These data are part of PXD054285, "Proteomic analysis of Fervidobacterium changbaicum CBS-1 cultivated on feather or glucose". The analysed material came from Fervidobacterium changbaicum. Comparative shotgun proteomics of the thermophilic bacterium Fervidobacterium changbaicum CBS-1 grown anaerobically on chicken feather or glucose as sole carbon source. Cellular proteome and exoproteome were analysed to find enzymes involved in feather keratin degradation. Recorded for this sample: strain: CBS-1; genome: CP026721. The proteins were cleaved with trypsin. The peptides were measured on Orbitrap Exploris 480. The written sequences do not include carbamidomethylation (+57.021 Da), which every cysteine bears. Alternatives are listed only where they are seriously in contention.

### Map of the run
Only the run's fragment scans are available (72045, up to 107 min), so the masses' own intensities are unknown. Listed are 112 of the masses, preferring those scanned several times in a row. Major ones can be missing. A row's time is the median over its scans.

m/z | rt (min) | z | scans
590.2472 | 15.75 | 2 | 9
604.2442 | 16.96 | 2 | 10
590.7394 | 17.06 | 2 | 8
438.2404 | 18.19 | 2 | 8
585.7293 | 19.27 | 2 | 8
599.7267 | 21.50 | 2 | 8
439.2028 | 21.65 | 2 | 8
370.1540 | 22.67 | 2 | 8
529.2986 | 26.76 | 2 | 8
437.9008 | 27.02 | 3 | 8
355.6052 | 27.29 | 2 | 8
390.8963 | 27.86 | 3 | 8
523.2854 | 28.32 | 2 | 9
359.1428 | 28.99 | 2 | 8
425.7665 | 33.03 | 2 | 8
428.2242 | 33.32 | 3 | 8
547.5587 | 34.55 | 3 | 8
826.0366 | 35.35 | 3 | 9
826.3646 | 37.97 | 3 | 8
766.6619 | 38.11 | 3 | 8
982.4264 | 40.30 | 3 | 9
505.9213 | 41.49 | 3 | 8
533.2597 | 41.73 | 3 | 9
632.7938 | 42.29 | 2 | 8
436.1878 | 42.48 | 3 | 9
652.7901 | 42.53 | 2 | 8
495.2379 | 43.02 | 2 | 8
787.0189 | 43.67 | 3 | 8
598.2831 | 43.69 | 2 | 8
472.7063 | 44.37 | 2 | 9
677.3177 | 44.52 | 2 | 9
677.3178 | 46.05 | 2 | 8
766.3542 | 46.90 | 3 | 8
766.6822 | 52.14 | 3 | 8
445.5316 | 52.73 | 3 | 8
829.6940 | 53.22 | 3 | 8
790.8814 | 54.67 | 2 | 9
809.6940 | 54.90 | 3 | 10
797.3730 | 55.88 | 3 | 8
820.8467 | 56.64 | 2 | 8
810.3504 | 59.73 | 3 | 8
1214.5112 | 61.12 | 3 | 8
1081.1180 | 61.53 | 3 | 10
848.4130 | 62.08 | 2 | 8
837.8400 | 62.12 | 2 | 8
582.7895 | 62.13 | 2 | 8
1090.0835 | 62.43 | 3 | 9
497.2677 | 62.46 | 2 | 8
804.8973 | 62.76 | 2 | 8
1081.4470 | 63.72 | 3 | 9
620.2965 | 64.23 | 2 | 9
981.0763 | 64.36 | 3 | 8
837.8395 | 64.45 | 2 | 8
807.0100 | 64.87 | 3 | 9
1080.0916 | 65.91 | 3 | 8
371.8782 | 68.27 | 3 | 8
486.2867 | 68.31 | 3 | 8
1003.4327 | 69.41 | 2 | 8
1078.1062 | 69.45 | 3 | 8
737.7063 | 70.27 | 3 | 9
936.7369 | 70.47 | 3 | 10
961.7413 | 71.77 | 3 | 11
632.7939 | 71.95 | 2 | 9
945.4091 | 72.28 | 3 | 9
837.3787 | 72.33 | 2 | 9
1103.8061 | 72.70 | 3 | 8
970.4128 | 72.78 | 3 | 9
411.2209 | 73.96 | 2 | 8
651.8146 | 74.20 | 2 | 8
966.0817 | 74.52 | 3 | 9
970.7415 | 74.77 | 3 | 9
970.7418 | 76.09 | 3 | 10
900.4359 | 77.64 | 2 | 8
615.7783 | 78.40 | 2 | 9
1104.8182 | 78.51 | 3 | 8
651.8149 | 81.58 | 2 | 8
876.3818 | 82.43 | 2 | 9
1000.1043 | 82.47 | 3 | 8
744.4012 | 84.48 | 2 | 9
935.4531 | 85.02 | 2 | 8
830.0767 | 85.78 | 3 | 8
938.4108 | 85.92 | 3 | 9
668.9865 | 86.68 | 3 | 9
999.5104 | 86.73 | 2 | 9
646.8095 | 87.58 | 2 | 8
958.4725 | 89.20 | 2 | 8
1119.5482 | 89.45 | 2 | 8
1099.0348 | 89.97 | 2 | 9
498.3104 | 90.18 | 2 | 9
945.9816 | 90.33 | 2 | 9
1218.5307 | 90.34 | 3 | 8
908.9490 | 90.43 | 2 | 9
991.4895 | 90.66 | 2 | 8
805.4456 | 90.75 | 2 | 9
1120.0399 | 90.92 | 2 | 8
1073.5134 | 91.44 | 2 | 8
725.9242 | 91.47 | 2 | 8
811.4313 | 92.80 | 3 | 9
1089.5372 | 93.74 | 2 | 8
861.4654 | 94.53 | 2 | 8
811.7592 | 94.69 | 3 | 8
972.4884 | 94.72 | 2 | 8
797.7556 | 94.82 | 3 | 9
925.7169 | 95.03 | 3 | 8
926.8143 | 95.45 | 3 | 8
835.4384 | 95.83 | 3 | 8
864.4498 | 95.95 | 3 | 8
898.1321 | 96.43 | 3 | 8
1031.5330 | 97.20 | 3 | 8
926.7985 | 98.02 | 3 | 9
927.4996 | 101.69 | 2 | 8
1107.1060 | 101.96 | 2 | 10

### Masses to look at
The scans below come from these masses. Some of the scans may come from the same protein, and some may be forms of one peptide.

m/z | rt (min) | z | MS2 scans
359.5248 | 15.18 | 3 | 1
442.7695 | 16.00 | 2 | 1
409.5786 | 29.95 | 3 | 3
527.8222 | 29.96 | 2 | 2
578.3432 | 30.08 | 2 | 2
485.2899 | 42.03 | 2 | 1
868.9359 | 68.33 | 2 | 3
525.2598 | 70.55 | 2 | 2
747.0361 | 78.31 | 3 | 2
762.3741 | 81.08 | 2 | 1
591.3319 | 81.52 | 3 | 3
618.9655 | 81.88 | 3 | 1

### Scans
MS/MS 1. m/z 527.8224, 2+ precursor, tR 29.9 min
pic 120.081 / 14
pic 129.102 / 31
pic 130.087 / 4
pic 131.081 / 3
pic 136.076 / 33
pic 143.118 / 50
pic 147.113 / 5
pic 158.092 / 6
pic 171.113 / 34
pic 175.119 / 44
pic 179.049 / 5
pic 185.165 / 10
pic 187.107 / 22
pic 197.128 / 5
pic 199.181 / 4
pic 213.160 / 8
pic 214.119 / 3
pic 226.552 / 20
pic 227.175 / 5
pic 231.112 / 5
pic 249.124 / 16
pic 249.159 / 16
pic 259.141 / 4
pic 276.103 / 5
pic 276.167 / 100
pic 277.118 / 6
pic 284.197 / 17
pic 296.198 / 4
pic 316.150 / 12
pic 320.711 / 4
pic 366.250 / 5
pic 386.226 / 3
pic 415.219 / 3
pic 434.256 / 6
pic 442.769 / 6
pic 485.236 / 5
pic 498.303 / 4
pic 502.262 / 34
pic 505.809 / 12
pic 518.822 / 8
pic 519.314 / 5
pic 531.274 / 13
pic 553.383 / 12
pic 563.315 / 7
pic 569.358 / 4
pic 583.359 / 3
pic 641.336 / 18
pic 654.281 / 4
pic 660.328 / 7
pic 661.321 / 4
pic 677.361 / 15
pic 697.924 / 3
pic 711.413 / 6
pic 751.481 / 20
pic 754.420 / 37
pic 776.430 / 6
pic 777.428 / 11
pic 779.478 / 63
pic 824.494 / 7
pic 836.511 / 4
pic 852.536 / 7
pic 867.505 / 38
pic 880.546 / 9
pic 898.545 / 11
Call: AVILRPETR
Confidence in the match: high, 98%
Annotated peaks: 143.118 (a2), 158.092 (y1-NH3), 171.113 (b2), 175.119 (y1), 185.165 (internal VI-CO), 199.181 (internal IL-CO), 213.160 (internal VI), 227.175 (internal IL), 259.141 (y2-NH3), 276.167 (y2), 284.197 (b3), 386.226 (y6^2), 434.256 (y7-NH3^2), 442.769 (y7^2), 485.236 (y4-NH3), 502.262 (y4), 518.822 (precursor-H2O^2), 519.314 (precursor-NH3^2), 553.383 (b5), 641.336 (y5-NH3), 751.481 (a7), 754.420 (y6-NH3), 779.478 (b7), 867.505 (y7-NH3)

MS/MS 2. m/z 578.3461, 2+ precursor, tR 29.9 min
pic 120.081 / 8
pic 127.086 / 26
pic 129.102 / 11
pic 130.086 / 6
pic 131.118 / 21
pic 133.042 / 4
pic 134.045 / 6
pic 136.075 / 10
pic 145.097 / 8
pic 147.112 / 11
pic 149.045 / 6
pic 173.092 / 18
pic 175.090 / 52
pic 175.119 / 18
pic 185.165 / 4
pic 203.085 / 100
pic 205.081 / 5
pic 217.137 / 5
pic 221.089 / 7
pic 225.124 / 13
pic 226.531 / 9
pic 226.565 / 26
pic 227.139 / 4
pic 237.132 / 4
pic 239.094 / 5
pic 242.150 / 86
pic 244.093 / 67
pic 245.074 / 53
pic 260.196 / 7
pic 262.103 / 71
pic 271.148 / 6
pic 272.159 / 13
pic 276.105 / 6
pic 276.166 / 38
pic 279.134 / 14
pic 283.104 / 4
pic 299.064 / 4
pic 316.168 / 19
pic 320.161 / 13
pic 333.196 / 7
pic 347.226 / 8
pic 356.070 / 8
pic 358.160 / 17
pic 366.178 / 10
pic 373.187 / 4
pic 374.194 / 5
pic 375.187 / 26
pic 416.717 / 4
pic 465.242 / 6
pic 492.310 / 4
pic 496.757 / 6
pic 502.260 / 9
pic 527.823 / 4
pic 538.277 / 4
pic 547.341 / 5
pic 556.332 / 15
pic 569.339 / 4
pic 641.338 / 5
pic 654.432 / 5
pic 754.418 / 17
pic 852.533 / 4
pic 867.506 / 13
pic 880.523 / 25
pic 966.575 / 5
Against scan 1, the neutral mass is about 101.05 Da heavier. The peaks in common include that scan's y1, y2 and y4. Moved by the same mass: scan 1's b2 to 272.159 (b3 here), b5 to 654.432 (b6 here), b7 to 880.523 (b8 here).
Call: TAVILRPETR
Confidence in the match: high, 99%
Annotated peaks: 145.097 (a2), 173.092 (b2), 175.119 (y1), 272.159 (b3), 276.166 (y2), 502.260 (y4), 527.823 (y9^2), 569.339 (precursor-H2O^2), 641.338 (y5-NH3), 654.432 (b6), 754.418 (y6-NH3), 852.533 (a8), 867.506 (y7-NH3), 880.523 (b8), 966.575 (y8-NH3)

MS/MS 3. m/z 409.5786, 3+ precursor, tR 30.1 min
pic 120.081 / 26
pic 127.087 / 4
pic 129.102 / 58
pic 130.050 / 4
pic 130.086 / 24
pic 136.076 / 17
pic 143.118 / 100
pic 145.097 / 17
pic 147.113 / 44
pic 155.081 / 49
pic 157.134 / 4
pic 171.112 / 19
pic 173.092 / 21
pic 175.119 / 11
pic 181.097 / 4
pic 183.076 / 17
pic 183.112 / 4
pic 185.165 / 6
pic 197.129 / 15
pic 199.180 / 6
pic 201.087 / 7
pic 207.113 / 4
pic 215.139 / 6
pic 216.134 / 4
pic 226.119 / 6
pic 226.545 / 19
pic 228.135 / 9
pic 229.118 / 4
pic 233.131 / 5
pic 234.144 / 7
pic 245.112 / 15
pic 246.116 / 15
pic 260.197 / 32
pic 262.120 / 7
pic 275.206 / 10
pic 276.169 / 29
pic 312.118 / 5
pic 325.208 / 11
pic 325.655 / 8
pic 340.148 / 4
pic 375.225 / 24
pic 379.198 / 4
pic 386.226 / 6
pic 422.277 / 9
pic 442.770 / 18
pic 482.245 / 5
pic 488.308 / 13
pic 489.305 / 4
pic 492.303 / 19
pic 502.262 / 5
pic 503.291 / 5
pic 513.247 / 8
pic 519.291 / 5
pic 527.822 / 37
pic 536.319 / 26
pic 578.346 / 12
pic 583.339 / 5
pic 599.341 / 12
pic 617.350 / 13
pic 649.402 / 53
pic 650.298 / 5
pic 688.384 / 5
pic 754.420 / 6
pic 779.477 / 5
Against scan 2, the neutral mass is about 71.04 Da heavier. The peaks in common include that scan's y1, y2, y4 and y9^2.
Call: ATAVILRPETR
Confidence in the match: high, 99%
Annotated peaks: 145.097 (a2), 155.081 (b2-H2O), 173.092 (b2), 175.119 (y1), 216.134 (a3), 226.119 (b3-H2O), 276.169 (y2), 386.226 (y6^2), 442.770 (y7^2), 492.303 (y8^2), 502.262 (y4), 527.822 (y9^2), 578.346 (y10^2), 754.420 (y6-NH3)

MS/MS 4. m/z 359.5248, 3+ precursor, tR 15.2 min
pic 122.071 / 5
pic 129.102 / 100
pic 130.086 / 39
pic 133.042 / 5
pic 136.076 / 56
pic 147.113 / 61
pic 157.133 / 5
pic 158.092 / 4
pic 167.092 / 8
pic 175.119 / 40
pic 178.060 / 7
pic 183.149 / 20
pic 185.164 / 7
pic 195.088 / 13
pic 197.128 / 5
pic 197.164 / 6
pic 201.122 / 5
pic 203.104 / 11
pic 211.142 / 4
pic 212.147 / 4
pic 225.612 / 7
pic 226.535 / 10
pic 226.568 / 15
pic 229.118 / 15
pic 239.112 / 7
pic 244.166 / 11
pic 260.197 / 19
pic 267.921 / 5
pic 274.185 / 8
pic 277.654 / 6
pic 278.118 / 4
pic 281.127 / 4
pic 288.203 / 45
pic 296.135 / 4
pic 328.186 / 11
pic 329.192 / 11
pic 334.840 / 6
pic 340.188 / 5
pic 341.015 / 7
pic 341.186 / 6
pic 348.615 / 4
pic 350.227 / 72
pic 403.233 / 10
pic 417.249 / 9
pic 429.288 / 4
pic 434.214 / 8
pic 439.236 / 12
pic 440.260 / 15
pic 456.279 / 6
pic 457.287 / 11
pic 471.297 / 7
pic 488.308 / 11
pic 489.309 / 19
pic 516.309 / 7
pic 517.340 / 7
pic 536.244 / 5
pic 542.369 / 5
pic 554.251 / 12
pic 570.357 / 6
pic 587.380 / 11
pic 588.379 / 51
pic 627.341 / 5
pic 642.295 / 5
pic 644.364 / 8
Call: GHTHQLDIR
Confidence in the match: high, 99%
Annotated peaks: 158.092 (y1-NH3), 167.092 (a2), 175.119 (y1), 195.088 (b2), 281.127 (b5^2), 288.203 (y2), 296.135 (b3), 403.233 (y3), 516.309 (y4), 627.341 (y5-NH3), 644.364 (y5)

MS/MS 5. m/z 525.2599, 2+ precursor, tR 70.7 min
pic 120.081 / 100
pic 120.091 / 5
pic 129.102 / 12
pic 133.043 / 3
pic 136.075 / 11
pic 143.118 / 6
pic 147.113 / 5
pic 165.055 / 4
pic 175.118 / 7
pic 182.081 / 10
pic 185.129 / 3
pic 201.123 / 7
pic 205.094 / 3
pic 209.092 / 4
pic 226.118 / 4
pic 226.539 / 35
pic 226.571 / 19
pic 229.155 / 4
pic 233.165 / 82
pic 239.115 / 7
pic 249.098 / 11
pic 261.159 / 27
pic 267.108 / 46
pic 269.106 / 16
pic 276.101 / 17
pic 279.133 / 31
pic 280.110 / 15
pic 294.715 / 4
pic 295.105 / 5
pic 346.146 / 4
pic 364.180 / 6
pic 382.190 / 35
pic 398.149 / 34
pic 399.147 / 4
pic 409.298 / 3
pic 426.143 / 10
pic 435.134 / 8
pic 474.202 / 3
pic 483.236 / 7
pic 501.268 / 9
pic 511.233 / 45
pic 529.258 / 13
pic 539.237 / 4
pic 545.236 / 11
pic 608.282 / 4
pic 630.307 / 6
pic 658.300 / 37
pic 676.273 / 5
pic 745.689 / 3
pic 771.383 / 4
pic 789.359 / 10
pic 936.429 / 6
Call: IFLMHEPY
Confidence in the match: high, 99%
Annotated peaks: 120.081 (imm. F), 136.075 (imm. Y), 182.081 (y1), 233.165 (a2), 261.159 (b2), 279.133 (y2), 382.190 (internal LMH), 398.149 (internal MHE), 511.233 (internal LMHE), 529.258 (internal FLMH), 545.236 (y4), 676.273 (y5), 771.383 (b6), 789.359 (y6), 936.429 (y7)

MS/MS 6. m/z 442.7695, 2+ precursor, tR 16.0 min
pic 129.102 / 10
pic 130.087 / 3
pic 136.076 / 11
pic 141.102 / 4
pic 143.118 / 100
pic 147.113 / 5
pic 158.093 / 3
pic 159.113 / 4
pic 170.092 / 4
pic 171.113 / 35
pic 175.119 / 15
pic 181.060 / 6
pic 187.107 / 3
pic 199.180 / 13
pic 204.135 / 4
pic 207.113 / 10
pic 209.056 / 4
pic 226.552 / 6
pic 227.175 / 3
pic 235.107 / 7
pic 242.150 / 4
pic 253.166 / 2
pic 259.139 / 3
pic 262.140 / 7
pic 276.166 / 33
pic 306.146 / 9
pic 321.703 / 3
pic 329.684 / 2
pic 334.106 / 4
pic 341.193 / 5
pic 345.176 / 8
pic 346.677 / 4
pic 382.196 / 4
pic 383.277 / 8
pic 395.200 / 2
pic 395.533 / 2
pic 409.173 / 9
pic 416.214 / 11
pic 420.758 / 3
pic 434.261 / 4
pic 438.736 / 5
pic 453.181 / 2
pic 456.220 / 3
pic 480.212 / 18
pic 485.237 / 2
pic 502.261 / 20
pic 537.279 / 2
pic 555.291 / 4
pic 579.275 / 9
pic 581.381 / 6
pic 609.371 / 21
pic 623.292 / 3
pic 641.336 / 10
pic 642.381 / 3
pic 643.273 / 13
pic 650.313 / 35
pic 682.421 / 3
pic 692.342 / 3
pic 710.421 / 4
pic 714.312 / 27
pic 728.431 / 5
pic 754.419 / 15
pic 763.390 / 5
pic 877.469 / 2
Compared with scan 1, the neutral mass is about 170.11 Da lighter. The peaks in common include that scan's y1, y2 and y4. Shifted by that mass: scan 1's b5 to 383.277 (b3 here), b7 to 609.371 (b5 here).
Call: ILRPETR
Confidence in the match: fairly high, 85%
Annotated peaks: 158.093 (y1-NH3), 175.119 (y1), 199.180 (a2), 227.175 (b2), 259.139 (y2-NH3), 276.166 (y2), 329.684 (y5^2), 383.277 (b3), 434.261 (precursor-NH3^2), 485.237 (y4-NH3), 502.261 (y4), 609.371 (b5), 641.336 (y5-NH3), 682.421 (a6), 710.421 (b6), 754.419 (y6-NH3)

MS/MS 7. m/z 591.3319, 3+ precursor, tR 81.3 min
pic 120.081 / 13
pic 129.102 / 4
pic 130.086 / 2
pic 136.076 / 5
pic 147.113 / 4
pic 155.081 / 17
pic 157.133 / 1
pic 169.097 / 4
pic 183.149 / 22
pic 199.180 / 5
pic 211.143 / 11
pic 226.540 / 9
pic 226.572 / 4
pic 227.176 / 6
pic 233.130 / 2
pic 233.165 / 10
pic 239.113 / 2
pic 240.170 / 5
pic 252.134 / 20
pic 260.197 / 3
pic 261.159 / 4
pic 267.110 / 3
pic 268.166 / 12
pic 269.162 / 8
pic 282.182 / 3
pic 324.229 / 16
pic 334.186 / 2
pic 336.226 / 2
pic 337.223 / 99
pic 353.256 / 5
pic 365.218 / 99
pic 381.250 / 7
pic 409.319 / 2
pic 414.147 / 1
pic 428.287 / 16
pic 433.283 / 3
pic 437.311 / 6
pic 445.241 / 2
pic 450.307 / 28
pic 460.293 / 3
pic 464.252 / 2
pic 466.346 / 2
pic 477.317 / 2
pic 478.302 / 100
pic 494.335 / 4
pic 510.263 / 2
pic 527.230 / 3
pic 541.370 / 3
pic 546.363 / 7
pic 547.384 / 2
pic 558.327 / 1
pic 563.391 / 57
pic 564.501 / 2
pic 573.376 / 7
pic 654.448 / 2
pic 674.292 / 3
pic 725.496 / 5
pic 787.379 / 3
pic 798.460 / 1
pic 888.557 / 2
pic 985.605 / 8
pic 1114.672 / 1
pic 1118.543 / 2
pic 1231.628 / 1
Call: IFLM[Oxidation]HEPYALLPAIK
Confidence in the match: fairly high, 90%
Annotated peaks: 120.081 (imm. F), 129.102 (y1-H2O), 130.086 (y1-NH3), 136.076 (imm. Y), 147.113 (y1), 233.165 (a2), 260.197 (y2), 261.159 (b2), 428.287 (y4), 541.370 (y5), 654.448 (y6), 725.496 (y7), 787.379 (b6), 888.557 (y8), 985.605 (y9), 1118.543 (b9), 1231.628 (b10)

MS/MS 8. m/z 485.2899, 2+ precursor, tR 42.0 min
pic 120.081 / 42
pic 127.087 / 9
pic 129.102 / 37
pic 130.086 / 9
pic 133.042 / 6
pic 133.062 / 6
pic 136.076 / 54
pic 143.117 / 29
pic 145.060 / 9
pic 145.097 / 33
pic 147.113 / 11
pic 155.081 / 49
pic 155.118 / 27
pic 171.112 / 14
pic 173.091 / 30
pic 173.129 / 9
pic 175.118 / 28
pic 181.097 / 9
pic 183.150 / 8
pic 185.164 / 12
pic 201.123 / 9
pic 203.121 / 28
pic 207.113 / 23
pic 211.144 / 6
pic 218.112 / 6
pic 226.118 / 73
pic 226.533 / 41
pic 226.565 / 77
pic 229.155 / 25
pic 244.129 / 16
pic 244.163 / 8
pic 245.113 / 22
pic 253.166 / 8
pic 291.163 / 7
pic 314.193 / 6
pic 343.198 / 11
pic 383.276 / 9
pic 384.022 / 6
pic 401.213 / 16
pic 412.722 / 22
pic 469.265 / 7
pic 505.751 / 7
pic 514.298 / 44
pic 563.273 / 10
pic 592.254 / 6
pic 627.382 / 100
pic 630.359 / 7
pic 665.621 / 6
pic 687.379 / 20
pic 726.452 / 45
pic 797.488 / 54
Against scan 3, this peptide measures about 257.15 Da lighter. Shared peaks include scan 3's b2. Shifted by that mass, divided by the ion's charge: that scan's y4 to 245.113 (y2 here), y7^2 to 314.193 (y5^2 here).
Call: ATAVILRPE
Confidence in the match: high, 99%
Annotated peaks: 143.117 (internal AV-CO), 145.097 (a2), 155.081 (b2-H2O), 171.112 (internal AV), 173.091 (b2), 226.118 (b3-H2O), 244.129 (b3), 245.113 (y2), 314.193 (y5^2), 343.198 (b4), 383.276 (internal ILR), 401.213 (y3), 514.298 (y4), 627.382 (y5), 726.452 (y6), 797.488 (y7)

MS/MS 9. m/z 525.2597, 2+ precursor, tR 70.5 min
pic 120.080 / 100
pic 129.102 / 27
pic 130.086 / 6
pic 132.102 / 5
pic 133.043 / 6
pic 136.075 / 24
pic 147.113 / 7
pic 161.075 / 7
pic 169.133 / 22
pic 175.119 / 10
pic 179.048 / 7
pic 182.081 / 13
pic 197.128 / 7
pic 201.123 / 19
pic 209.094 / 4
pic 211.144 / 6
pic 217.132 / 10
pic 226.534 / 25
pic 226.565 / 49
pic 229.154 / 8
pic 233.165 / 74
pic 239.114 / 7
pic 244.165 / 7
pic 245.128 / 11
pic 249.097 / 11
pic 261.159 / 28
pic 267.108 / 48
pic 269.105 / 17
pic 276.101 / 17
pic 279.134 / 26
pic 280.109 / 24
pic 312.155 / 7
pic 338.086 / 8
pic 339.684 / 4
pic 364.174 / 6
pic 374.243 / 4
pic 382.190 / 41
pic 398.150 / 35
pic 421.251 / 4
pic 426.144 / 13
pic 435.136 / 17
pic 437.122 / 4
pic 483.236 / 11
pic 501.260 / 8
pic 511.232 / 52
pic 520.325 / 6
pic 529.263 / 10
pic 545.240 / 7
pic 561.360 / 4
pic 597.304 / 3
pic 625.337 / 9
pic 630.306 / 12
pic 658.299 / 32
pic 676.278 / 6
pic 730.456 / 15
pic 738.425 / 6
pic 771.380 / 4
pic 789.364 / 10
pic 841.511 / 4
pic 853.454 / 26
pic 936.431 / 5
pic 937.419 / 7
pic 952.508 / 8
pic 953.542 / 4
The same precursor as scan 5 and at about the same time. The peaks in common include that scan's b2, b6, y1, y2, y4, y5, y6 and y7.
Call: IFLMHEPY
Confidence in the match: fairly high, 85%
Annotated peaks: 120.080 (imm. F), 136.075 (imm. Y), 182.081 (y1), 233.165 (a2), 261.159 (b2), 279.134 (y2), 374.243 (b3), 382.190 (internal LMH), 398.150 (internal MHE), 511.232 (internal LMHE), 529.263 (internal FLMH), 545.240 (y4), 676.278 (y5), 771.380 (b6), 789.364 (y6), 936.431 (y7)

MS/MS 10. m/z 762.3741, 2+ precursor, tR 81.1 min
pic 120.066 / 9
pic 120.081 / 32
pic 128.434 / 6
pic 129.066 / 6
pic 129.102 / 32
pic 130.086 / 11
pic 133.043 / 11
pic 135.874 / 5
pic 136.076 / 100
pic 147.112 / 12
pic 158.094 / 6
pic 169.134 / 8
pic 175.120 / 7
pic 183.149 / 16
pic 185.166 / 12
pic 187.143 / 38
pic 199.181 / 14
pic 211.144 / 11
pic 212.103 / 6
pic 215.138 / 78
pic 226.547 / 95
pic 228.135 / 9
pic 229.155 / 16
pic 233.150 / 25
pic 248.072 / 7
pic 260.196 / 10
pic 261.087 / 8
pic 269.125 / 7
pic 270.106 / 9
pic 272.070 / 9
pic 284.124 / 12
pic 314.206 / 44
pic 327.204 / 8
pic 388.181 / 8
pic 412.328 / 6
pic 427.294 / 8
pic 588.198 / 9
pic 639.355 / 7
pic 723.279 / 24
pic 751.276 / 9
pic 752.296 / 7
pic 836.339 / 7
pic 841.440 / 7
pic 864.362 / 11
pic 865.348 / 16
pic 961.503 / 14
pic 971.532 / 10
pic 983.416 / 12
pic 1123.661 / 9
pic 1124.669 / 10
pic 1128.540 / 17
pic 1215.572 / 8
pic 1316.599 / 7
Call: TLVINPGESCGYLT
Confidence in the match: high, 99%
Annotated peaks: 120.066 (y1), 133.043 (imm. C(cam)), 136.076 (imm. Y), 187.143 (a2), 215.138 (b2), 233.150 (y2), 269.125 (internal NPG), 284.124 (internal PGE), 314.206 (b3), 327.204 (internal VIN), 427.294 (b4), 983.416 (y9), 1128.540 (b11)

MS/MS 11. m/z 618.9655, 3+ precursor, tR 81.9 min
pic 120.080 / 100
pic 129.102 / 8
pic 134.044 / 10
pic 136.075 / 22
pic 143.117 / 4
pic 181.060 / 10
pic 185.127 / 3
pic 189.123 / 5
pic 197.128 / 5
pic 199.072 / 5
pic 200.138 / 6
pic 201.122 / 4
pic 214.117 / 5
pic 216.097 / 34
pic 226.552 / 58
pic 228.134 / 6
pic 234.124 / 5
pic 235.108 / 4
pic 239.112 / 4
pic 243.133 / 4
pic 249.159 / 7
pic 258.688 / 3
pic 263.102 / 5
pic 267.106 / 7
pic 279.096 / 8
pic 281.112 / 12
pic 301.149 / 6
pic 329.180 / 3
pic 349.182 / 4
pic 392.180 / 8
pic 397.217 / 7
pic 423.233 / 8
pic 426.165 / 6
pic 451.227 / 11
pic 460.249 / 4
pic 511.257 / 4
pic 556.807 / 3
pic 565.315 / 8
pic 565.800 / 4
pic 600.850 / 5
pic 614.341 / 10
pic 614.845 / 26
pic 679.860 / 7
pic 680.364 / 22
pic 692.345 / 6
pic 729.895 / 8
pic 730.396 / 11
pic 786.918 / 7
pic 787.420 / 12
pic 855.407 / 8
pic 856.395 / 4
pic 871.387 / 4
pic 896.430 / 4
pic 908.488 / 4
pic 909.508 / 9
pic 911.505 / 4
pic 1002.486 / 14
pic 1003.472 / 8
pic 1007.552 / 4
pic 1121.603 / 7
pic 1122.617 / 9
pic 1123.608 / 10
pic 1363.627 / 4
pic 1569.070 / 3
Call: SQLYDFVFYGHTHQL
Confidence in the match: fairly high, 95%
Annotated peaks: 120.080 (imm. F), 136.075 (imm. Y), 199.072 (b2-NH3), 216.097 (b2), 243.133 (y2-NH3), 329.180 (b3), 392.180 (internal LYD), 397.217 (y3), 426.165 (internal YDF), 692.345 (y6), 855.407 (y7), 1363.627 (y11)

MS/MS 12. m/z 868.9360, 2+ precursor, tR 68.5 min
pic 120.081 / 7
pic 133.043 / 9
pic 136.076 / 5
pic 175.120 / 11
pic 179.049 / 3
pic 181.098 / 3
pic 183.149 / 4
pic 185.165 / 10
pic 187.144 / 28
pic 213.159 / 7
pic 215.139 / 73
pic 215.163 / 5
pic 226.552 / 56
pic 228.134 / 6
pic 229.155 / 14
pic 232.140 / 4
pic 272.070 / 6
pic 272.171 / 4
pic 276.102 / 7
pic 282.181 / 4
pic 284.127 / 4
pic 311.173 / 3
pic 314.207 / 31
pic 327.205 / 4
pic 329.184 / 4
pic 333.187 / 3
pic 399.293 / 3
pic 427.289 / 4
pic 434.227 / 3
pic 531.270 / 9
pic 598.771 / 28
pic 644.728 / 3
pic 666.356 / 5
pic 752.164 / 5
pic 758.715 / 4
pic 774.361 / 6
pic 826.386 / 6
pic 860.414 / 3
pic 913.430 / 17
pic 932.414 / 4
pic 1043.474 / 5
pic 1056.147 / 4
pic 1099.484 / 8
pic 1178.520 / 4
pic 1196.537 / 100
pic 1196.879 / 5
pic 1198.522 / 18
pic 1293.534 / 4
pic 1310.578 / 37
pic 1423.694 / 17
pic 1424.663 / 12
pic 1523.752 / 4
Against scan 10, this peptide measures about 213.12 Da heavier. Shared peaks include that scan's b2, b3 and b4. Shifted by that mass: that scan's y1 to 333.187 (y3 here), y9 to 1196.537 (y11 here).
Call: TLVINPGESCGYLTGR
Confidence in the match: high, 99%
Annotated peaks: 133.043 (imm. C(cam)), 136.076 (imm. Y), 175.120 (y1), 185.165 (internal LV-CO), 187.144 (a2), 213.159 (internal LV), 215.139 (b2), 228.134 (internal IN), 232.140 (y2), 314.207 (b3), 333.187 (y3), 399.293 (a4), 427.289 (b4), 598.771 (y11^2), 666.356 (y6), 826.386 (y7), 860.414 (precursor-NH3^2), 1099.484 (y10), 1178.520 (y11-H2O), 1196.537 (y11), 1310.578 (y12)

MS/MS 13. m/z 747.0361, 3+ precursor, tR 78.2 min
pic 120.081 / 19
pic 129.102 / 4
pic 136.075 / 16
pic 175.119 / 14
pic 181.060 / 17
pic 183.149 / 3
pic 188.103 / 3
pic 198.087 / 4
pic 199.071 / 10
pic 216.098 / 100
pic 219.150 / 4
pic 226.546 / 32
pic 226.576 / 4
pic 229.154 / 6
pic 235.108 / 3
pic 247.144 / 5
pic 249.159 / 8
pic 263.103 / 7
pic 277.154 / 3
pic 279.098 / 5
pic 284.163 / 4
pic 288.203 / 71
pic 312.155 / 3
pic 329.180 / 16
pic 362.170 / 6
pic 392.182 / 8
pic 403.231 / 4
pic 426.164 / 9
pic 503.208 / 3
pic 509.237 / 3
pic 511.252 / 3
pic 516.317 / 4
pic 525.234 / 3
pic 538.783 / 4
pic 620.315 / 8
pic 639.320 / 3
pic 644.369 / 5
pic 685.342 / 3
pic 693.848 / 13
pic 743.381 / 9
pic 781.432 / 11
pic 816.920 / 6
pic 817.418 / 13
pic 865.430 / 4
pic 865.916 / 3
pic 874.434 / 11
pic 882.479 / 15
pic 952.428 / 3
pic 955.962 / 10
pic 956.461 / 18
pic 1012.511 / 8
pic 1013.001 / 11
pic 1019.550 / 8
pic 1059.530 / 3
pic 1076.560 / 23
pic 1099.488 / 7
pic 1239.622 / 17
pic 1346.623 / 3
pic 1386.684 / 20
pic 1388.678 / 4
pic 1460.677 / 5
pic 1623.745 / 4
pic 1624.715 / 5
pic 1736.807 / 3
Compared with scan 11, this peptide measures about 384.21 Da heavier. Shared peaks include that scan's b2 and b3. Moved by the same mass: that scan's y3 to 781.432 (y6 here), y6 to 1076.560 (y9 here), y7 to 1239.622 (y10 here).
Call: SQLYDFVFYGHTHQLDIR
Confidence in the match: high, 99%
Annotated peaks: 120.081 (imm. F), 136.075 (imm. Y), 175.119 (y1), 188.103 (a2), 198.087 (b2-H2O), 199.071 (b2-NH3), 216.098 (b2), 219.150 (internal FV-CO), 235.108 (internal DF-CO), 247.144 (internal FV), 249.159 (internal LY-CO), 263.103 (internal DF), 277.154 (internal LY), 279.098 (internal YD), 288.203 (y2), 312.155 (b3-NH3), 329.180 (b3), 362.170 (internal DFV), 392.182 (internal LYD), 403.231 (y3), 426.164 (internal YDF), 509.237 (internal DFVF), 516.317 (y4), 525.234 (internal YDFV), 538.783 (y9^2), 620.315 (y10^2), 644.369 (y5), 685.342 (y11-NH3^2), 693.848 (y11^2), 743.381 (y12^2), 781.432 (y6), 816.920 (y13^2), 865.430 (y14-H2O^2), 865.916 (y14-NH3^2), 874.434 (y14^2), 882.479 (y7), 955.962 (y15^2), 956.461 (y15^2 M+1), 1012.511 (y16^2), 1019.550 (y8), 1059.530 (y9-NH3), 1076.560 (y9), 1239.622 (y10), 1386.684 (y11)

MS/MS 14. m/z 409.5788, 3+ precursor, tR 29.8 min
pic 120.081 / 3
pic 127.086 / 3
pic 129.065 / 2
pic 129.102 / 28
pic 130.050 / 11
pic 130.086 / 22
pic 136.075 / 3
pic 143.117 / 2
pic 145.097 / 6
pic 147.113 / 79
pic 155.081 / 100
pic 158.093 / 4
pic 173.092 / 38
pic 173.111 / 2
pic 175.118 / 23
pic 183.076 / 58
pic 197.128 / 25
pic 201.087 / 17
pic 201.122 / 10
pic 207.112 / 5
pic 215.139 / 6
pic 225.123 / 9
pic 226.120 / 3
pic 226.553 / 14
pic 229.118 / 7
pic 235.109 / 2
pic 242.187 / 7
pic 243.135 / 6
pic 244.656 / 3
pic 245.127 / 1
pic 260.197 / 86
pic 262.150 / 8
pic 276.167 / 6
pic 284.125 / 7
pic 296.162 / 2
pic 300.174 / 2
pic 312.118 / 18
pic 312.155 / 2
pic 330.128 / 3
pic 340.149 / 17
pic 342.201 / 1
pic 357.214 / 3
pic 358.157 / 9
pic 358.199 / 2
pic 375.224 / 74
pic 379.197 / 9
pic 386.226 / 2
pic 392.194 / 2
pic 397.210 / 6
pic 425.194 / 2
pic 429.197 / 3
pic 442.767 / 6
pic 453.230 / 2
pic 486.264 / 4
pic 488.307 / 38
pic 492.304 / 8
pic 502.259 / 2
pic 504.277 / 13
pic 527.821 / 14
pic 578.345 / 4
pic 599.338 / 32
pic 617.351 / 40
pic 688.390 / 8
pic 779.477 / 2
Same precursor as scan 3 and at about the same time. Recurring here: scan 3's y1, y2, y4, y6^2, y7^2, y8^2, y9^2 and y10^2.
Call: ATAVILRPETR
Confidence in the match: high, 99%
Annotated peaks: 145.097 (a2), 155.081 (b2-H2O), 158.093 (y1-NH3), 173.092 (b2), 175.118 (y1), 226.120 (b3-H2O), 276.167 (y2), 386.226 (y6^2), 442.767 (y7^2), 492.304 (y8^2), 502.259 (y4), 527.821 (y9^2), 578.345 (y10^2)

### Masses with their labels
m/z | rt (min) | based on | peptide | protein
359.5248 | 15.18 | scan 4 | GHTHQLDIR | Phosphoesterase (A0ABX5QUK5)
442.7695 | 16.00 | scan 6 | ILRPETR | Phosphoesterase (A0ABX5QUK5)
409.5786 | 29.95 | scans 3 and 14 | ATAVILRPETR | Phosphoesterase (A0ABX5QUK5)
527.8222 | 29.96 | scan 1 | AVILRPETR | Phosphoesterase (A0ABX5QUK5)
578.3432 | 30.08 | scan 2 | TAVILRPETR | Phosphoesterase (A0ABX5QUK5)
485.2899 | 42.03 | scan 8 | ATAVILRPE | Phosphoesterase (A0ABX5QUK5)
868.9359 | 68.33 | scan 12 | TLVINPGESCGYLTGR | Phosphoesterase (A0ABX5QUK5)
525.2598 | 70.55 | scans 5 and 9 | IFLMHEPY | Phosphoesterase (A0ABX5QUK5)
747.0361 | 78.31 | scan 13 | SQLYDFVFYGHTHQLDIR | Phosphoesterase (A0ABX5QUK5)
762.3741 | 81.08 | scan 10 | TLVINPGESCGYLT | Phosphoesterase (A0ABX5QUK5)
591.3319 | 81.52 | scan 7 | IFLM[Oxidation]HEPYALLPAIK | Phosphoesterase (A0ABX5QUK5)
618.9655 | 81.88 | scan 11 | SQLYDFVFYGHTHQL | Phosphoesterase (A0ABX5QUK5)

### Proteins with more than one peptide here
- Scans 1, 2, 3, 4, 5, 6, 7, 8, 9, 10, 11, 12, 13 and 14: 12 peptides of Phosphoesterase (CBS1_10060, A0ABX5QUK5). These scans cover residues 94-126 and 131-157 of its 164 residues.